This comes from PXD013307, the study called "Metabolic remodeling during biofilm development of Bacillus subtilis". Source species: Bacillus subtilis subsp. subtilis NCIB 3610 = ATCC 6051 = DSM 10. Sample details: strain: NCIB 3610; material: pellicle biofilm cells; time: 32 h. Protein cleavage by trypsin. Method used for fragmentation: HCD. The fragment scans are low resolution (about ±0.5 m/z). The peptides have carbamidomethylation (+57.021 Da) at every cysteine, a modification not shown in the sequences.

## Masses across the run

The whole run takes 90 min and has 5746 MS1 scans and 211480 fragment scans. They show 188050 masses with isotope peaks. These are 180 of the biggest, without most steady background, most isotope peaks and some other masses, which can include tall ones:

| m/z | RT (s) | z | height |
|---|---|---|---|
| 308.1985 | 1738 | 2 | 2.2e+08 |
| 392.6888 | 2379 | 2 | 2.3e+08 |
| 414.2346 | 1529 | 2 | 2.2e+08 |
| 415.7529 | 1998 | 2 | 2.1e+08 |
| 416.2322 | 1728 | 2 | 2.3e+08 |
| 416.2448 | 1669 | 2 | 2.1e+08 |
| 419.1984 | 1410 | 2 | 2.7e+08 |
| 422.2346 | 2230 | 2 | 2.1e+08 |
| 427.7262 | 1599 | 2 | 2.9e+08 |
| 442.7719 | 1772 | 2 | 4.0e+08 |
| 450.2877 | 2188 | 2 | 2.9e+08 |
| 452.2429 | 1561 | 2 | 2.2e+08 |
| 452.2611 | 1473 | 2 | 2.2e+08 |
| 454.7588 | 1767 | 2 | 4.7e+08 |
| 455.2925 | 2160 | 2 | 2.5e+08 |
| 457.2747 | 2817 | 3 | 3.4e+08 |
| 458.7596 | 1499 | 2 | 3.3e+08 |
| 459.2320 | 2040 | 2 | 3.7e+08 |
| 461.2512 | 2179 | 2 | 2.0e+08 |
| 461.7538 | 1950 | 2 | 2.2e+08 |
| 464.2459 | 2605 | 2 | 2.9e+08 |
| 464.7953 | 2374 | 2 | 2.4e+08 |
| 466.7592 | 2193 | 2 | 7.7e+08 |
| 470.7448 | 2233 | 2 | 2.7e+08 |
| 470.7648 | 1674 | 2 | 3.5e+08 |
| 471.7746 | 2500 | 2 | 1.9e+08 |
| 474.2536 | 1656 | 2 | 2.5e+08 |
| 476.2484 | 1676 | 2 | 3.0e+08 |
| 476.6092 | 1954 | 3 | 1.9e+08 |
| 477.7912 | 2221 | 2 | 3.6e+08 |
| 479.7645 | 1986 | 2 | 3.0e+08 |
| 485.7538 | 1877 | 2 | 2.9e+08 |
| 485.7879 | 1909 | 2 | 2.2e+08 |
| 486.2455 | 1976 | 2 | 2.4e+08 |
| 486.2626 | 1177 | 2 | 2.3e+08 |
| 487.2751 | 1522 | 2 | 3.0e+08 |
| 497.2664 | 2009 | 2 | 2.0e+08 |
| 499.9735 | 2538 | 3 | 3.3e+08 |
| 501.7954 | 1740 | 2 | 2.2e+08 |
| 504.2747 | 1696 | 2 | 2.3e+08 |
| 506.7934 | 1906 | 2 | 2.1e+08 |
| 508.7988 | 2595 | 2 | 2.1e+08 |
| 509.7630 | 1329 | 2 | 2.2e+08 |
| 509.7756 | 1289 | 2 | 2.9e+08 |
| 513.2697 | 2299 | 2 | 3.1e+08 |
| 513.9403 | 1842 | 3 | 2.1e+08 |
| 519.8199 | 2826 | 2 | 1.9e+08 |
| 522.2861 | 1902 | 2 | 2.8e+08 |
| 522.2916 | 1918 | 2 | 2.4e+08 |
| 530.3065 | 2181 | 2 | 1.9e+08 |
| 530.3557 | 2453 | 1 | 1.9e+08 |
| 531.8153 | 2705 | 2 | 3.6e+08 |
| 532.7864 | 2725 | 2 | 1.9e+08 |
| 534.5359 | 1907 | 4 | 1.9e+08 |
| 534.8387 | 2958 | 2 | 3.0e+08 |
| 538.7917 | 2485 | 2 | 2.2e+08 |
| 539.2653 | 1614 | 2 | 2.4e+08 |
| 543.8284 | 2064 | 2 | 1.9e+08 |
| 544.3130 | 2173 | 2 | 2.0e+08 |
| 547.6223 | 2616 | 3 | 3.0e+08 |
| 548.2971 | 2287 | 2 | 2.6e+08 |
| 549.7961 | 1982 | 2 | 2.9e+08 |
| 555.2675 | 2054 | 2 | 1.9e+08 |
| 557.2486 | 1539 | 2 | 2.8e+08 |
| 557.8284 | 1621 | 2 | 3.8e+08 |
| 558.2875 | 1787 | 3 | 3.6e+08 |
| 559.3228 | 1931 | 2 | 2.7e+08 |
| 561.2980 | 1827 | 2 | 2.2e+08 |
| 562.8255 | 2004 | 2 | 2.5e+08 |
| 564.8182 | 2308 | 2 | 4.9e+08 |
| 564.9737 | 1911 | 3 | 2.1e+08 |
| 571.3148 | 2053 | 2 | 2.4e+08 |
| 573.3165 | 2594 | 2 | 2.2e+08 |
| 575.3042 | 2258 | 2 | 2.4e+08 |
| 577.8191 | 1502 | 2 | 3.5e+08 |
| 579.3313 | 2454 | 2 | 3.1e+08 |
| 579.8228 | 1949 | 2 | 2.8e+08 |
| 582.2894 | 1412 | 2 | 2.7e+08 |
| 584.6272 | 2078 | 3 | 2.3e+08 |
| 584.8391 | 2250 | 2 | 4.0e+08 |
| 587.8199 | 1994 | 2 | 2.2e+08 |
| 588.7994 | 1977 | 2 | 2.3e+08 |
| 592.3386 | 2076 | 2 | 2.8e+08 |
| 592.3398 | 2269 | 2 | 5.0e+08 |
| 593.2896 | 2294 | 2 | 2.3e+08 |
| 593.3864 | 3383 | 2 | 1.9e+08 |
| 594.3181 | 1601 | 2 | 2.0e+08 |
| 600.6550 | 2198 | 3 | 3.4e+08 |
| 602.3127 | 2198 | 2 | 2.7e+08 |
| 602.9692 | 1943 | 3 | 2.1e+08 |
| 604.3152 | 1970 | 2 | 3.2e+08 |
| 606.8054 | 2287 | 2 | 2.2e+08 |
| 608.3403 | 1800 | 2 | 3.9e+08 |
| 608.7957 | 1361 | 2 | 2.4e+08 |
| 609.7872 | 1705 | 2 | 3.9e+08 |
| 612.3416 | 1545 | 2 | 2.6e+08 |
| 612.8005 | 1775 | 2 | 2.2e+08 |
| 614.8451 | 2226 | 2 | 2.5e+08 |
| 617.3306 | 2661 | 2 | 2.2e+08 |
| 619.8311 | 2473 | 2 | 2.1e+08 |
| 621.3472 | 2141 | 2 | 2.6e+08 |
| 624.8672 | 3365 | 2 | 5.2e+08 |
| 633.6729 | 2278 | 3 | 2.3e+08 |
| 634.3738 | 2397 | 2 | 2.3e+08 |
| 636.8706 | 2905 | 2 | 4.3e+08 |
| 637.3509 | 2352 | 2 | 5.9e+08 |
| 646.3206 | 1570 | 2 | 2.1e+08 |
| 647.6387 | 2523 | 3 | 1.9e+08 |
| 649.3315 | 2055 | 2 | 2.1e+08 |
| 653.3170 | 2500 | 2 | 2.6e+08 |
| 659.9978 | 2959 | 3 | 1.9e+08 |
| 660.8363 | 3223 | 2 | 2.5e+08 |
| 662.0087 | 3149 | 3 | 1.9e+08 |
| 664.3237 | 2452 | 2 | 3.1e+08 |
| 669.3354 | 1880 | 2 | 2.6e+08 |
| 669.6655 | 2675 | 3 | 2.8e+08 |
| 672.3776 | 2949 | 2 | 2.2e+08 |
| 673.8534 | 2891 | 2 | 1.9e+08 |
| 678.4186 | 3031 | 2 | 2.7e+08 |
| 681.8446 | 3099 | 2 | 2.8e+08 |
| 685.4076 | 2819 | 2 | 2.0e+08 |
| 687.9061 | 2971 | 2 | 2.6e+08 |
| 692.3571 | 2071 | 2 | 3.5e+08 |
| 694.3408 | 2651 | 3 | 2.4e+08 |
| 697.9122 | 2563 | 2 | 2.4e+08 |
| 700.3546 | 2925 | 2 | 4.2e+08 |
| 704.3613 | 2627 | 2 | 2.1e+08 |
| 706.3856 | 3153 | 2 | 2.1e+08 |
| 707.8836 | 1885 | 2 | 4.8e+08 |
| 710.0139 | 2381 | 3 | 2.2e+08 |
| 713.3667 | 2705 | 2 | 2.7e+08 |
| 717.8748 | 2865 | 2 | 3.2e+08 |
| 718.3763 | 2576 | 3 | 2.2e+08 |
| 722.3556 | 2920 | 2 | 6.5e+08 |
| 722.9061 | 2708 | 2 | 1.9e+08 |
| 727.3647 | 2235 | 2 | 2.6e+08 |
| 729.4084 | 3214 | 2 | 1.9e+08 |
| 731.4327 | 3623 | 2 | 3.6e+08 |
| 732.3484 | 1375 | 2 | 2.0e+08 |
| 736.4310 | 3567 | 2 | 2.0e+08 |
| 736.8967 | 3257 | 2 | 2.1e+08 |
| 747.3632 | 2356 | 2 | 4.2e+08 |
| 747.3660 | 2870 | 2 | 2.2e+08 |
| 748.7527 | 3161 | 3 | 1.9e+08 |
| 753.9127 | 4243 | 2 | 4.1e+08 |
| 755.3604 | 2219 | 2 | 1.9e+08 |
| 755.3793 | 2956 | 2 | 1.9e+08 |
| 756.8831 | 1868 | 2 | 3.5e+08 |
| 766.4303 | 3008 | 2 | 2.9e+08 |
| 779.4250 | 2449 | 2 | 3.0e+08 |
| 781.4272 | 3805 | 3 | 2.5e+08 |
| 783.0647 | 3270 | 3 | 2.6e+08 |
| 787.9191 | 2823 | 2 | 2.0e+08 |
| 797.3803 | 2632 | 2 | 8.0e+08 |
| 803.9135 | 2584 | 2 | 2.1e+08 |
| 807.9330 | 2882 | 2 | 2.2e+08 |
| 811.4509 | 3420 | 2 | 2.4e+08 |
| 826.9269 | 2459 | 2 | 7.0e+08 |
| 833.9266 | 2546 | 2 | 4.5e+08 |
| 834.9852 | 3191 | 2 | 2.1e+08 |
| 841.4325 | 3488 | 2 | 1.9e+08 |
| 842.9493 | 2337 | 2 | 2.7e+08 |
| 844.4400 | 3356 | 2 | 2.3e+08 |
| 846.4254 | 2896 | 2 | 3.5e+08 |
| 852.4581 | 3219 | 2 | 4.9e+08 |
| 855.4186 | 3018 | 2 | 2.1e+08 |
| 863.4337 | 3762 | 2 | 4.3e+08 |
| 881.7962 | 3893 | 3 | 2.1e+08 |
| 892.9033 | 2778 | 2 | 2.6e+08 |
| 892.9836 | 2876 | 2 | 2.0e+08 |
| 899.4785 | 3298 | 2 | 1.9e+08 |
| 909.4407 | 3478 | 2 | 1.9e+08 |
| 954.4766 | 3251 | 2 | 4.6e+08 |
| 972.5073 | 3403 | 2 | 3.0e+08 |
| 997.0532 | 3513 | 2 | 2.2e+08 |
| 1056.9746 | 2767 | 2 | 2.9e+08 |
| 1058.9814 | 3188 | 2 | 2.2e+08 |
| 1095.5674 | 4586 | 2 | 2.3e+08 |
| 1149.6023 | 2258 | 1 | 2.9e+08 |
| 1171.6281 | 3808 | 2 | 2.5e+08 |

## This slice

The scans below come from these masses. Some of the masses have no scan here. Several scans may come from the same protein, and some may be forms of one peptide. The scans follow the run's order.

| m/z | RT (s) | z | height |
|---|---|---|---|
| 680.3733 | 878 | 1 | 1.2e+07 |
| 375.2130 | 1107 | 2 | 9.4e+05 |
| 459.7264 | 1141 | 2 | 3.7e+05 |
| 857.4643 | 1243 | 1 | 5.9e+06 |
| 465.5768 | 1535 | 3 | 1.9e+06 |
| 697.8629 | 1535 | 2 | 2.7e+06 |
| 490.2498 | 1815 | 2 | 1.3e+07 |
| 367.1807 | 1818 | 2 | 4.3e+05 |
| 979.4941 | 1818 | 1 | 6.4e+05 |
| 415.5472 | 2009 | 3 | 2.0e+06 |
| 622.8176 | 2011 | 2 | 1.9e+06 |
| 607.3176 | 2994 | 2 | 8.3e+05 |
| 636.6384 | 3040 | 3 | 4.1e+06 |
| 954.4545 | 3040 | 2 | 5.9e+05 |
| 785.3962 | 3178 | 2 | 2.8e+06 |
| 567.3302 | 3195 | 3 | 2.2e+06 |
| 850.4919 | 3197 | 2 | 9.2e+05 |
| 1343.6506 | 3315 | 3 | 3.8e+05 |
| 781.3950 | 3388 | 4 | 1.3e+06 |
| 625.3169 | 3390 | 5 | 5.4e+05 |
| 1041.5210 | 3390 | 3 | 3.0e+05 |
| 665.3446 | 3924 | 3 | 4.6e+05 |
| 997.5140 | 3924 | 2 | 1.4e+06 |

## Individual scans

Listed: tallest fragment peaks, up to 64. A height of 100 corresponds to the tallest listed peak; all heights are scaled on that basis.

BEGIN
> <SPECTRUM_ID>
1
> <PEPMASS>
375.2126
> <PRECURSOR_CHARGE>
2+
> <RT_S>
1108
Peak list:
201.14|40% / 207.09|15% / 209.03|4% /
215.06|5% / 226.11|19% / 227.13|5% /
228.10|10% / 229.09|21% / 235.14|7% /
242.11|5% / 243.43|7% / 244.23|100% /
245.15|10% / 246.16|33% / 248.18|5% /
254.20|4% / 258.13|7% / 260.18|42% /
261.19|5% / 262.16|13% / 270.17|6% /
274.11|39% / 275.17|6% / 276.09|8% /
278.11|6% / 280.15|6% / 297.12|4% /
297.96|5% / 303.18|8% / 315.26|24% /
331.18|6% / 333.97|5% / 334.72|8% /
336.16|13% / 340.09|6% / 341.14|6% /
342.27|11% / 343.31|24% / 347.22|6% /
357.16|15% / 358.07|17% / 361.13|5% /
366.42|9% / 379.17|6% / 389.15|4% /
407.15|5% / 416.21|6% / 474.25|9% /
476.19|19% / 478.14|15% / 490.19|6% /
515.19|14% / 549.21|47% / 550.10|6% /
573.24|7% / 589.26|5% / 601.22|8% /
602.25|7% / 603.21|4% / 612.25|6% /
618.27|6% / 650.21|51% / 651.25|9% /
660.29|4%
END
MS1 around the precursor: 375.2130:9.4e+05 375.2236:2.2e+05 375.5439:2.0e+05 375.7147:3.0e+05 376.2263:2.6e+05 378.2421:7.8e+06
Best match: VTAYAPK
Chance of being right: 99%
Protein: Uncharacterized protein YqeH (yqeH, P54453)
Explained peaks: b2 201.14, y2-18 226.11, y2 or a3 244.23, b3-18 254.20, y3-18 297.12, y3 315.26, p-18^2+ 366.42, y4 478.14, y5 549.21, y5 isotope 550.10, y6 650.21, y6 isotope 651.25

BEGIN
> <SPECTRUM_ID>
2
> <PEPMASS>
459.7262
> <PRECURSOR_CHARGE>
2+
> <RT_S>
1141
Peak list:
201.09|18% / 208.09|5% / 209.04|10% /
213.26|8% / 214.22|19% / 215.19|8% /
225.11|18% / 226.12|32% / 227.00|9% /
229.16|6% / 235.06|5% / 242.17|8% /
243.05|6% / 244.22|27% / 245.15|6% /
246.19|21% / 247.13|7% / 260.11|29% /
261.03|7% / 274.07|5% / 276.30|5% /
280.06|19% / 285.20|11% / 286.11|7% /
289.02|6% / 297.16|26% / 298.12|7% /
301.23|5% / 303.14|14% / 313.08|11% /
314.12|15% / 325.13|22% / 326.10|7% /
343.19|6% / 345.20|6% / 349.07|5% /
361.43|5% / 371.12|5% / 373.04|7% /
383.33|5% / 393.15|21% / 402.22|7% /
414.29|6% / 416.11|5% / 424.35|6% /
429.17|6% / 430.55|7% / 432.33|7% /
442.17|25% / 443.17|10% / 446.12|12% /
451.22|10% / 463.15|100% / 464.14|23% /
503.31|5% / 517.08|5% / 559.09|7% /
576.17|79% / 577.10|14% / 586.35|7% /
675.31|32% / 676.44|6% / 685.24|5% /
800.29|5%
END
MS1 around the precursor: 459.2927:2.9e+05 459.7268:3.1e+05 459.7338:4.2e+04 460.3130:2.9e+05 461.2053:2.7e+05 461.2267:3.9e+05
Best match: ENVICQR
Chance of being right: 95%
Protein: Uncharacterized protein YqeH (yqeH, P54453)
Explained peaks: b2-18 226.12, y2-18 285.20, y2 303.14, b3-18 325.13, b3 343.19, y3-17 446.12, y3 463.15, y3 isotope 464.14, y4 576.17, y4 isotope 577.10, y5 675.31, y5 isotope 676.44

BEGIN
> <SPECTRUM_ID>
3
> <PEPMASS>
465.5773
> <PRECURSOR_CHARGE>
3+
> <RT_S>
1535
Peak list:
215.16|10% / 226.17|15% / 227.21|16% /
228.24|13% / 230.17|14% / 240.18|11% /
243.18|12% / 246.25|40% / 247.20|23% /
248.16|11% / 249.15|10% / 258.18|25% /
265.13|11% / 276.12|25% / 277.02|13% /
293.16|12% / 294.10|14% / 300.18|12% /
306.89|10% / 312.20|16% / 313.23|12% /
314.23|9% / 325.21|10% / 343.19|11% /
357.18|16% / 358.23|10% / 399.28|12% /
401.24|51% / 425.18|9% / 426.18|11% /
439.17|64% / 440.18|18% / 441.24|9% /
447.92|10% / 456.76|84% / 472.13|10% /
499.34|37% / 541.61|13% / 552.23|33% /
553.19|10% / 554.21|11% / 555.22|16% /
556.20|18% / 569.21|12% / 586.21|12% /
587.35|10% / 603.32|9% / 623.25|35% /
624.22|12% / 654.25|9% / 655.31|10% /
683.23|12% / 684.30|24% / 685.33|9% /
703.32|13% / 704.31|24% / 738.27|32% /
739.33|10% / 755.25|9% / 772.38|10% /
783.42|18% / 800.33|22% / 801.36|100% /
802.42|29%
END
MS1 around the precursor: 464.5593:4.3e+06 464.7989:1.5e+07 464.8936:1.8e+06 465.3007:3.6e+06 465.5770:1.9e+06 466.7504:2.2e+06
Best match: TKLENADALYEK
Chance of being right: 99%
Protein: Uncharacterized protein YqeH (yqeH, P54453)
Explained peaks: b2 230.17, y2 276.12, b3-18 325.21, b3 343.19, y3 439.17, y3 isotope 440.18, b4 472.13, y4 552.23, y4 isotope 553.19, b5-17 569.21, b5 586.21, y5 623.25, y5 isotope 624.22, y6 738.27, y6 isotope 739.33, b7 772.38

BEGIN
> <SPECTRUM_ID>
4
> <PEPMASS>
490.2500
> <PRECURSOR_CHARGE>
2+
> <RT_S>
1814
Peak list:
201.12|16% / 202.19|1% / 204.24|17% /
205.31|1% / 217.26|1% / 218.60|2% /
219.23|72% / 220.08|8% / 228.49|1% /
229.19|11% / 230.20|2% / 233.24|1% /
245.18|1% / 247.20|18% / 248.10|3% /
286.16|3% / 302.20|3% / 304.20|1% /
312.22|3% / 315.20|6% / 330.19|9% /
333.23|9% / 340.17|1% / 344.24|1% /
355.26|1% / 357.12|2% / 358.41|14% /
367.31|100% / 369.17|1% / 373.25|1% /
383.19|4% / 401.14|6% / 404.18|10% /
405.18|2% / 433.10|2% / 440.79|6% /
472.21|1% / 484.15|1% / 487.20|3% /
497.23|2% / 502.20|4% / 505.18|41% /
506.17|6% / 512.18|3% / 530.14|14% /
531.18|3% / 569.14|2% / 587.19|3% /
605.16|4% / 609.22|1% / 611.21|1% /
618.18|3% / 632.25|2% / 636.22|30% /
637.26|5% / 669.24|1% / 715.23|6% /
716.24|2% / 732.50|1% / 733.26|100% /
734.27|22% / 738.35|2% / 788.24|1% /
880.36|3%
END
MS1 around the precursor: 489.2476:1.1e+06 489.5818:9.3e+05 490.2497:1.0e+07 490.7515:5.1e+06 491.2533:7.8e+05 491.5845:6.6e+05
Best match: VFPMTAEGK
Chance of being right: 99%
Protein: Transcription elongation factor GreA (greA, P80240)
Explained peaks: y2 204.24, a2 219.23, b2-18 229.19, b2 247.20, y3-18 315.20, y3 333.23, y7-18^2+ 358.41, y7^2+ 367.31, y4 404.18, y4 isotope 405.18, y8^2+ 440.79, y5-18 487.20, y5 505.18, y5 isotope 506.17, y6-18 618.18, y6 636.22, y6 isotope 637.26, y7-18 715.23, y7-18 isotope 716.24, y7 733.26, y7 isotope 734.27, y8 880.36

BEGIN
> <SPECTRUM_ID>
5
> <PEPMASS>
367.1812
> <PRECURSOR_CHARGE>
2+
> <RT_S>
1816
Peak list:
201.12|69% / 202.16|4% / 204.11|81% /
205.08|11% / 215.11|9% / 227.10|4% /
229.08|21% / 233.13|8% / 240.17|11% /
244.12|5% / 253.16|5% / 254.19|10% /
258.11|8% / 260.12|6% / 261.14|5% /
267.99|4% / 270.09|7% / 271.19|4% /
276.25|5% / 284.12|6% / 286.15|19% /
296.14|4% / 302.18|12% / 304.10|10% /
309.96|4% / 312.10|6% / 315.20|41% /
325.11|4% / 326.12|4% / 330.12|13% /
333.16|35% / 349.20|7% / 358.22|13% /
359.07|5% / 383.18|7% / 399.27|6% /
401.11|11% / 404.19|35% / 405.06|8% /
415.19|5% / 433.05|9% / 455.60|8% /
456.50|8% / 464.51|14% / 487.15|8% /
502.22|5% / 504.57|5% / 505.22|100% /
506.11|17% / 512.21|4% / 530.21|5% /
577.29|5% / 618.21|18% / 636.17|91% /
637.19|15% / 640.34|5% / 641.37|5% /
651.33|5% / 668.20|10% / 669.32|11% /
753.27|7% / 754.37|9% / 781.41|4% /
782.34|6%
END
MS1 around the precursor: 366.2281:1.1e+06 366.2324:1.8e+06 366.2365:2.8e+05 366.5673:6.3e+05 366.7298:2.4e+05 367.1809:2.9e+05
Relative to scan 4, the neutral mass is about 246.14 Da lighter. The peaks in common include scan 4's y2, y3, y4, y5 and y6.
Best match: PMTAEGK
Chance of being right: 99%
Protein: Transcription elongation factor GreA (greA, P80240)
Explained peaks: a2 201.12, y2 204.11, b2 229.08, y5^2+ 253.16, a3 302.18, b3-18 312.10, b3 330.12, y3 333.16, p-18^2+ 358.22, b4-18 383.18, b4 401.11, y4 404.19, y4 isotope 405.06, y5-18 487.15, a5 502.22, y5 505.22, y5 isotope 506.11, b5-18 512.21, b5 530.21, y6 636.17, y6 isotope 637.19

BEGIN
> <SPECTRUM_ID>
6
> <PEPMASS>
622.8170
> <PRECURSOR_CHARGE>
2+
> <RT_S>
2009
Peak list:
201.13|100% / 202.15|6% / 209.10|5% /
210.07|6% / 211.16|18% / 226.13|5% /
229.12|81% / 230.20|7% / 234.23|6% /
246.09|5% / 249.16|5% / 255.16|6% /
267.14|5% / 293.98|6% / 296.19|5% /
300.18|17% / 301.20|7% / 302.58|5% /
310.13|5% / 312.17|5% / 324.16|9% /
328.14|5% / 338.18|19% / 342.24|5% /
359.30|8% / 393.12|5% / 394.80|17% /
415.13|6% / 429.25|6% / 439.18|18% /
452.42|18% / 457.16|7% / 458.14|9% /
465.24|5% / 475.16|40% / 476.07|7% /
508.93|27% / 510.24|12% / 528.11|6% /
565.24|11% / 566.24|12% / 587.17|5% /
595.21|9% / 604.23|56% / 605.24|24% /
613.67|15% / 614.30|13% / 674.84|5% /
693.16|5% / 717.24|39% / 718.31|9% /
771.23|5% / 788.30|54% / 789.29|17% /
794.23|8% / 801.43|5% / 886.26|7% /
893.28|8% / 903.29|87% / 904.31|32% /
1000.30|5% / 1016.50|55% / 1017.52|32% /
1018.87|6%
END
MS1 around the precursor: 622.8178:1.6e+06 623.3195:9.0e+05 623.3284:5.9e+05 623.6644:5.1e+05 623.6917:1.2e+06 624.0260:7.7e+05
Best match: EVIDAIEHYR
Chance of being right: 99%
Protein: Uncharacterized protein YqeH (yqeH, P54453)
Explained peaks: a2 201.13, b2-18 211.16, b2 229.12, b3-18 324.16, y2 338.18, b3 342.24, y5^2+ 359.30, y6^2+ 394.80, a4 429.25, b4-18 439.18, y7^2+ 452.42, y3-17 458.14, y3 475.16, y3 isotope 476.07, y8^2+ 508.93, b5-18 510.24, b5 528.11, y4-17 587.17, y4 604.23, y4 isotope 605.24, p-18^2+ 613.67, y5 717.24, y5 isotope 718.31, y6-17 771.23, y6 788.30, y6 isotope 789.29, y7-17 886.26, y7 903.29, y7 isotope 904.31, y8 1016.50, y8 isotope 1017.52

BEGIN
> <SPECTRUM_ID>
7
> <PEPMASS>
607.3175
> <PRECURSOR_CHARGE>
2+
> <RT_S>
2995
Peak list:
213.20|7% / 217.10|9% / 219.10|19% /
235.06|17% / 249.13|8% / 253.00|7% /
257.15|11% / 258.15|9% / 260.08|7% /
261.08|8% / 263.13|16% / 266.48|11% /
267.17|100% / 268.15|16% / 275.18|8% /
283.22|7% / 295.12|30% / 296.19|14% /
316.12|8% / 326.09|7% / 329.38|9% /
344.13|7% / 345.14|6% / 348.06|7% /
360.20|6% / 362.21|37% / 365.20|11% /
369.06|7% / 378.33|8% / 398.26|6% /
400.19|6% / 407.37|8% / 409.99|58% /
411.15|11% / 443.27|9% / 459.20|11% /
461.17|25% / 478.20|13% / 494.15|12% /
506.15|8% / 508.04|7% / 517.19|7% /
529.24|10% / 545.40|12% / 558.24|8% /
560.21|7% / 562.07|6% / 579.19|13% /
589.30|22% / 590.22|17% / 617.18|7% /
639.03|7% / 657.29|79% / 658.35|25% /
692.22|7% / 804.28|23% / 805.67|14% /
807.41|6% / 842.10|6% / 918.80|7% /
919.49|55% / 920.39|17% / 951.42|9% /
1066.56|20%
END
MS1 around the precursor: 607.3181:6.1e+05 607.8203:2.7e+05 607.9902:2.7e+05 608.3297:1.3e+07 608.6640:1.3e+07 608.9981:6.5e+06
Best match: FFDFPVVSQK
Chance of being right: 99%
Protein: Transcriptional regulatory protein GlnL (glnL, P40759)
Explained peaks: y2-18 257.15, a2 267.17, y2 275.18, b2 295.12, y6^2+ 329.38, y3-18 344.13, y3 362.21, b3 409.99, b3 isotope 411.15, y4-18 443.27, y4 461.17, a4 529.24, y5 560.21, y6 657.29, y6 isotope 658.35, y7 804.28, y8 919.49, y8 isotope 920.39, y9 1066.56

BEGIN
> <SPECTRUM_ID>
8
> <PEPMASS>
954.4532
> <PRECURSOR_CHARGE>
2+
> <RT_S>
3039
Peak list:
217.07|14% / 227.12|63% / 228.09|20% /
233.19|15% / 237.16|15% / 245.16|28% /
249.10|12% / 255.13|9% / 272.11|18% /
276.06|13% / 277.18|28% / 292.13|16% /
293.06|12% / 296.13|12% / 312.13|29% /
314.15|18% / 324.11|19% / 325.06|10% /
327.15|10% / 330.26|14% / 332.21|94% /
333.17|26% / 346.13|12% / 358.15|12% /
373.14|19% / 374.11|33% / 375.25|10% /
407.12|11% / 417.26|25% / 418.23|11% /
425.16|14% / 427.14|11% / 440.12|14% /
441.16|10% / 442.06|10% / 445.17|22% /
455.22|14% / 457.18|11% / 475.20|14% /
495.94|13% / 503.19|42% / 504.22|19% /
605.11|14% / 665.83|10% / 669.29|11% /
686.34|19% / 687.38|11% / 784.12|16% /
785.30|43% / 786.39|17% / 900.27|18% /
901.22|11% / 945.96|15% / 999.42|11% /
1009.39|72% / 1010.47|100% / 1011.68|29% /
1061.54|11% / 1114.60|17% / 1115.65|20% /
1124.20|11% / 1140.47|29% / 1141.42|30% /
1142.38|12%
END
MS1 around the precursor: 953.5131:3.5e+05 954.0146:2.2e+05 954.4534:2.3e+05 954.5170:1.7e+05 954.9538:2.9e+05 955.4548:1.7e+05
Best match: SPFICYMPNELMIHR
Chance of being right: 99%
Protein: Uncharacterized protein YqeH (yqeH, P54453)
Explained peaks: y2 312.13, b3-18 314.15, b3 332.21, a4 417.26, y3 425.16, b4-18 427.14, b4 445.17, b5 605.11, y5 669.29, y8 1009.39, y9 1140.47

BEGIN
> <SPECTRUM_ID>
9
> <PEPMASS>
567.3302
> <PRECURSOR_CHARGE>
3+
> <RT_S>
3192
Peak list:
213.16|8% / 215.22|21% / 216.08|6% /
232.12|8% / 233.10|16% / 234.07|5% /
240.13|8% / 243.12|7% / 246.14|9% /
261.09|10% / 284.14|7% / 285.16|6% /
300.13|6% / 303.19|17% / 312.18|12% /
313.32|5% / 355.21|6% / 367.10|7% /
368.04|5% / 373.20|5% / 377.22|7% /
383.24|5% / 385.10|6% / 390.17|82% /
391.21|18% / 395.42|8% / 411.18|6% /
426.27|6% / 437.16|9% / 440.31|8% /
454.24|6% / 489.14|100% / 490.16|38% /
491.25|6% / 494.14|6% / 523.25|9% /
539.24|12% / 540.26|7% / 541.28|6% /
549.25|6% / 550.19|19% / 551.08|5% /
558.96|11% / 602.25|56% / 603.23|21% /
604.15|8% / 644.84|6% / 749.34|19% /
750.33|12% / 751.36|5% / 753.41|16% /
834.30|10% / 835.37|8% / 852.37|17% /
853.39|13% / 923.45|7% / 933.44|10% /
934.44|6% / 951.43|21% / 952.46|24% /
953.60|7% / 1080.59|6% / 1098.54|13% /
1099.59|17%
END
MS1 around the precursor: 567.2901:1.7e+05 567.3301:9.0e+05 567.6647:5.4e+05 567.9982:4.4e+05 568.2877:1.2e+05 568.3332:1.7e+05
Best match: ELGLKPVDVFLVSAGR
Chance of being right: 99%
Protein: Uncharacterized protein YqeH (yqeH, P54453)
Explained peaks: y2 232.12, b2 243.12, b3 300.13, y3 303.19, y4 390.17, y4 isotope 391.21, y5 489.14, y5 isotope 490.16, b10^2+ 550.19, y6 602.25, y6 isotope 603.23, y7 749.34, y7 isotope 750.33, b8 852.37, b9-18 933.44, b9 951.43, b10-18 1080.59, b10 1098.54

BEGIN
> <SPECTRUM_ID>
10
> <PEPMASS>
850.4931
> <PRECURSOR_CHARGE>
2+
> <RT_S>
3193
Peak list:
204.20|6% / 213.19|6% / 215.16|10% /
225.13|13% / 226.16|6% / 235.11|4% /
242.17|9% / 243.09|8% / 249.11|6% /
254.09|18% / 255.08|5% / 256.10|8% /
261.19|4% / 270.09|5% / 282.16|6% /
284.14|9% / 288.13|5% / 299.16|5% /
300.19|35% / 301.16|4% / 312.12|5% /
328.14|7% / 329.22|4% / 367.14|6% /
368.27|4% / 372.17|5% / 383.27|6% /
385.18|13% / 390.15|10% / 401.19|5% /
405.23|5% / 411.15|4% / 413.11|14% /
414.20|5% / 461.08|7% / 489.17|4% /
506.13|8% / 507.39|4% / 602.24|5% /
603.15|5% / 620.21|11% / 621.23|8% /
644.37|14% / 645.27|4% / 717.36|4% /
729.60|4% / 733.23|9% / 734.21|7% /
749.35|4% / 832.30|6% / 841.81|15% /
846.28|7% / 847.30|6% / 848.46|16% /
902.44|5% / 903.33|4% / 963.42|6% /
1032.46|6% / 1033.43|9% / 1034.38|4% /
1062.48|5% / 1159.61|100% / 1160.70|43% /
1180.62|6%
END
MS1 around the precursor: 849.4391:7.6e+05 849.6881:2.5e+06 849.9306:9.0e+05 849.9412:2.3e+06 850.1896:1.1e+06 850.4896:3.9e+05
The same neutral mass as scan 9, in a different charge state and at about the same time. Shared peaks include that scan's b2, b3, y4, y5, y6 and y7.
Best match: ELGLKPVDVFLVSAGR
Chance of being right: 99%
Protein: Uncharacterized protein YqeH (yqeH, P54453)
Explained peaks: a2 or y2-17 215.16, b2-18 225.13, b2 243.09, b3-18 282.16, b3 300.19, y4-18 372.17, a4 385.18, y4 390.15, b4 413.11, b4 isotope 414.20, y5 489.17, y6 602.24, b6-18 620.21, y12^2+ 644.37, y7 749.35, y8 848.46, y9 963.42, y10 1062.48, y11 1159.61, y11 isotope 1160.70

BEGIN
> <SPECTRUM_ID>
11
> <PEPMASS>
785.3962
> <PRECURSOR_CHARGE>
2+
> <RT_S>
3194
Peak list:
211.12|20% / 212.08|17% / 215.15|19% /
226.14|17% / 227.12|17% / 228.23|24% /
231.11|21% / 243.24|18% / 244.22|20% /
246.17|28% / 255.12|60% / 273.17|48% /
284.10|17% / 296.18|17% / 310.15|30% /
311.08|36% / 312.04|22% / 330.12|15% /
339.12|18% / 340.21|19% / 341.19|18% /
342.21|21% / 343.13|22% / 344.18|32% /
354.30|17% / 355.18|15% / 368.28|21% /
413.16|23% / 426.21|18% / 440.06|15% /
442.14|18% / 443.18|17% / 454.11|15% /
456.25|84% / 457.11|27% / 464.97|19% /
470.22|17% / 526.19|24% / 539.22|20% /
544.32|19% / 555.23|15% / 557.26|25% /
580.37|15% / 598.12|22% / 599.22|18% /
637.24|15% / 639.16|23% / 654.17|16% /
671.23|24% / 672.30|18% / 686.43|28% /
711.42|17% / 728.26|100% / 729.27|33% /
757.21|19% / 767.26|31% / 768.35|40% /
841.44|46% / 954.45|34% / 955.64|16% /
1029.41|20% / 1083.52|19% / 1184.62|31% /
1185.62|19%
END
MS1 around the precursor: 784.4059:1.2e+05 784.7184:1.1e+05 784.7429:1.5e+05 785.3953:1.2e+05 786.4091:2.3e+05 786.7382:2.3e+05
Best match: none found

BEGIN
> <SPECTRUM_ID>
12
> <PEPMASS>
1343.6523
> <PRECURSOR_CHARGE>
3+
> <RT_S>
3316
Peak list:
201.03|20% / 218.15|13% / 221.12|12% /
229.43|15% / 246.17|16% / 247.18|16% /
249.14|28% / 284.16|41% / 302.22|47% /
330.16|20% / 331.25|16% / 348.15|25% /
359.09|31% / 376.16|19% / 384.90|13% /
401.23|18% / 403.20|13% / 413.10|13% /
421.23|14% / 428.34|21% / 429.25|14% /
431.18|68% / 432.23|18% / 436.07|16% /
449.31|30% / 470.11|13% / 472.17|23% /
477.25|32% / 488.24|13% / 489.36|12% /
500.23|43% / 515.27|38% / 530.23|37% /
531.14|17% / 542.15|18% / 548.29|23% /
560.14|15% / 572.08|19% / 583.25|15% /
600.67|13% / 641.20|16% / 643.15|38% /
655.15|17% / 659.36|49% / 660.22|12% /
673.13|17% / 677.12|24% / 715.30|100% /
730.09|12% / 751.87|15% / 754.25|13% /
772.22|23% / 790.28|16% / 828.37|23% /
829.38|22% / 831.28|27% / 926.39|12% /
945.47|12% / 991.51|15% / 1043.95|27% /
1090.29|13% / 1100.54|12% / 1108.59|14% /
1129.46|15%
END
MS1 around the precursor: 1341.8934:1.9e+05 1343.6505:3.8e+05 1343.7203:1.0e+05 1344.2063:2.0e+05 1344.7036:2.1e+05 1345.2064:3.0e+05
Best match: TVTFVELPDGDEESYTIVGSAEADPFEGKISNDSPIAK as its M+1 isotope
Chance of being right: 90%
Protein: Transcription elongation factor GreA (greA, P80240)
Explained peaks: b2 201.03, y2 218.15, b3-18 284.16, b3 302.22, y4 428.34, b4-18 431.18, b4-18 isotope 432.23, b4 449.31, y5 515.27, b5-18 or b10^2+ 530.23, b5 548.29, y19^3+ or b6-18 659.36, b7 790.28, y8 831.28, y9-18 926.39, y11 1129.46

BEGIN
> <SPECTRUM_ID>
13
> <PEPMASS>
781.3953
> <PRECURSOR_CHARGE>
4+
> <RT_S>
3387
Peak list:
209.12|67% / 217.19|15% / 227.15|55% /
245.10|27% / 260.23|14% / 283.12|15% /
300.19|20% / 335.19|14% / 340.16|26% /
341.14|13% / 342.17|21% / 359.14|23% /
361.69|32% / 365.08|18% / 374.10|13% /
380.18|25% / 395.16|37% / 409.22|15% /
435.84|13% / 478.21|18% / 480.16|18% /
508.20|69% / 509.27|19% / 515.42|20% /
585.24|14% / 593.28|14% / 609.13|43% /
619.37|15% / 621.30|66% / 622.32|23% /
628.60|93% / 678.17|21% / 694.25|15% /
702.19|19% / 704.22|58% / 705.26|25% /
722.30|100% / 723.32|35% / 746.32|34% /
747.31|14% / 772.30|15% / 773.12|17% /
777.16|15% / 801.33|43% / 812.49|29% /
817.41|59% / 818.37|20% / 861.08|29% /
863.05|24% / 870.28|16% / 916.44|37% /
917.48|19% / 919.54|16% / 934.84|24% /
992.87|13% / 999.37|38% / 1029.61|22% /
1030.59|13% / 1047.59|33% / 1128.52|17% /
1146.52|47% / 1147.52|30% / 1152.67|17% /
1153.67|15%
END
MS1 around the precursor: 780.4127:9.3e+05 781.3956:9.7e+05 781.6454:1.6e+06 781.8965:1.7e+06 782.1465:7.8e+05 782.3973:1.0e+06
Best match: HAGELLTPPGKDEMDEFPELVAHTFTIK
Chance of being right: 99%
Protein: Uncharacterized protein YqeH (yqeH, P54453)
Explained peaks: b2 209.12, y2 260.23, b7^2+ 361.69, b4 395.16, y7^2+ 409.22, b5 or y4 508.20, y9^2+ 515.42, a6 or y15^3+ 593.28, y5 or b12^2+ 609.13, b6 621.30, b6 isotope 622.32, y11^2+ 628.60, b7 722.30, b7 isotope 723.32, y6 746.32, y6 isotope 747.31, p-18^4+ 777.16, y21^3+ or b8-18 801.33, y7 817.41, y7 isotope 818.37, b16^2+ 861.08, y8 or b9 916.44, b17^2+ 934.84, y9 1029.61, y9 isotope 1030.59, b19^2+ 1047.59, y20^2+ 1152.67

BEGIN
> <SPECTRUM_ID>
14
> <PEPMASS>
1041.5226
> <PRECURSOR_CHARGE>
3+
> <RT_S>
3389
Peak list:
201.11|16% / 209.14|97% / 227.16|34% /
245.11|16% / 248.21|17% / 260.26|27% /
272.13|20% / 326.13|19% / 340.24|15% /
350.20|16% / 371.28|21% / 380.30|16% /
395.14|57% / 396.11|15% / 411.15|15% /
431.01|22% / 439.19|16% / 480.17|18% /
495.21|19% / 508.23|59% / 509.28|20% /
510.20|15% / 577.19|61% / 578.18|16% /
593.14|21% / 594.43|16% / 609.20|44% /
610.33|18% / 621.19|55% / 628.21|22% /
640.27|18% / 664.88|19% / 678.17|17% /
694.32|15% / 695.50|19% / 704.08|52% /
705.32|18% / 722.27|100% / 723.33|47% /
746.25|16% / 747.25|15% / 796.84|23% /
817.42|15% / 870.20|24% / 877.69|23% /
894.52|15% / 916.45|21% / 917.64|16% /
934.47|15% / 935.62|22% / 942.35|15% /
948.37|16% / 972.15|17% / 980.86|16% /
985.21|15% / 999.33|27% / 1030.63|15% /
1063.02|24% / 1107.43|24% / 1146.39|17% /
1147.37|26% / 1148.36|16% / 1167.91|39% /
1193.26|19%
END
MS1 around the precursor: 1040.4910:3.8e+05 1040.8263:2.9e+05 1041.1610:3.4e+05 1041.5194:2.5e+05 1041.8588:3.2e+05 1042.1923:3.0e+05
The same neutral mass as scan 13, at another charge and at about the same time. Recurring here: scan 13's b2, b4, b6, b7, b17^2+, y2, y6 and y7.
Best match: HAGELLTPPGKDEMDEFPELVAHTFTIK
Chance of being right: 90%
Protein: Uncharacterized protein YqeH (yqeH, P54453)
Explained peaks: b2 209.14, y2 260.26, b4 395.14, b4 isotope 396.11, a5 480.17, y4 or b5 508.23, y5 609.20, y5 isotope 610.33, b6 621.19, a7 694.32, b7 722.27, b7 isotope 723.33, y6 746.25, b15^2+ 796.84, y7 817.42, y8 or b9 916.45, b17^2+ 934.47

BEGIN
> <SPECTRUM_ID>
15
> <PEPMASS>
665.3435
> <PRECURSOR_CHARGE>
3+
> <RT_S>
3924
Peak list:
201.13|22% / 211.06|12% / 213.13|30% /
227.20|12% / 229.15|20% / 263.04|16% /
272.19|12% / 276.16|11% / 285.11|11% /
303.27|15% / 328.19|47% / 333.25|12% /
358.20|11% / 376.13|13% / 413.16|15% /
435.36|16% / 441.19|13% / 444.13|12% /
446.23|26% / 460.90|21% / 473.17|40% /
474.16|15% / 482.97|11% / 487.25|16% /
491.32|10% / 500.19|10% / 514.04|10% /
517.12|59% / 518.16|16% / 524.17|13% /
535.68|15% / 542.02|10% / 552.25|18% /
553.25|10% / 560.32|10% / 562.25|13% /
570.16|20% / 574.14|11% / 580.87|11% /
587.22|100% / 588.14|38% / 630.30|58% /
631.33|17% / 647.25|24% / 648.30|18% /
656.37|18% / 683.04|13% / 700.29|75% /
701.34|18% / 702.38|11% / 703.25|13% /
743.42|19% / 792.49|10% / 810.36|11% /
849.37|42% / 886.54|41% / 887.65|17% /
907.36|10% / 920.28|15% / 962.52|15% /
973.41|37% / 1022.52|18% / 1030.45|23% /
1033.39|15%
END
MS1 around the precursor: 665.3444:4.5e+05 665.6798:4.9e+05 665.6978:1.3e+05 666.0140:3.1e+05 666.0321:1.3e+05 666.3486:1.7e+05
Best match: IVDIFDFNGSWINGLQR
Chance of being right: 99%
Protein: Uncharacterized protein YqeH (yqeH, P54453)
Explained peaks: b2 213.13, y2-18 285.11, b3 328.19, a4 413.16, b4 441.19, y4 473.17, y4 isotope 474.16, y8^2+ 487.25, y5-17 or b5-18 570.16, y5 587.22, y5 isotope 588.14, y6 700.29, y6 isotope 701.34, b6 703.25, y7 886.54, y7 isotope 887.65, y8 973.41, y9 1030.45

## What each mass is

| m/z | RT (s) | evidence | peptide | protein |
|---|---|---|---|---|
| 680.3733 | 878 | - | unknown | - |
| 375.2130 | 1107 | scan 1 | VTAYAPK | yqeH |
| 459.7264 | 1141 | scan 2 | ENVICQR | yqeH |
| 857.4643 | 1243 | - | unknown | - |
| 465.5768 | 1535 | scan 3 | TKLENADALYEK | yqeH |
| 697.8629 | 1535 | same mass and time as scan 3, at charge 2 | TKLENADALYEK | yqeH |
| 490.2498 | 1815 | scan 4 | VFPMTAEGK | greA |
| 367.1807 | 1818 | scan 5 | PMTAEGK | greA |
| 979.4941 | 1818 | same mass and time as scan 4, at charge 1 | VFPMTAEGK | greA |
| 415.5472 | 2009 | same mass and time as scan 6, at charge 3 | EVIDAIEHYR | yqeH |
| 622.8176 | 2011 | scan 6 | EVIDAIEHYR | yqeH |
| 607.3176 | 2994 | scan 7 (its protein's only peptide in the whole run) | FFDFPVVSQK | glnL (rests on one peptide) |
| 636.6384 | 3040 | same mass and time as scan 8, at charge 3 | SPFICYMPNELMIHR | yqeH |
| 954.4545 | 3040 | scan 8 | SPFICYMPNELMIHR | yqeH |
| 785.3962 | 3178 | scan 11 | unknown | - |
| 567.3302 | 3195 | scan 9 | ELGLKPVDVFLVSAGR | yqeH |
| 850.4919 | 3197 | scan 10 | ELGLKPVDVFLVSAGR | yqeH |
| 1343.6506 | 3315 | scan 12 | TVTFVELPDGDEESYTIVGSAEADPFEGKISNDSPIAK as its M+1 isotope | greA |
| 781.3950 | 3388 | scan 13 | HAGELLTPPGKDEMDEFPELVAHTFTIK | yqeH |
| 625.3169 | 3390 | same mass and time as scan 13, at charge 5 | HAGELLTPPGKDEMDEFPELVAHTFTIK | yqeH |
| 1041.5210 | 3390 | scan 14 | HAGELLTPPGKDEMDEFPELVAHTFTIK | yqeH |
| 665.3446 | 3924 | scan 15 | IVDIFDFNGSWINGLQR | yqeH |
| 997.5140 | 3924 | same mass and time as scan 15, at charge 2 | IVDIFDFNGSWINGLQR | yqeH |

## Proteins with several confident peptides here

- Scans 1, 2, 3, 6, 8, 9, 10, 13, 14 and 15: 8 peptides of Uncharacterized protein YqeH (yqeH, P54453). These scans cover residues 32-38, 75-91, 127-142, 148-157, 272-326 and 349-355 of its 366 residues.
- Scans 4, 5 and 12: 3 peptides of Transcription elongation factor GreA (greA, P80240). These scans cover residues 6-14 and 92-129 of its 157 residues.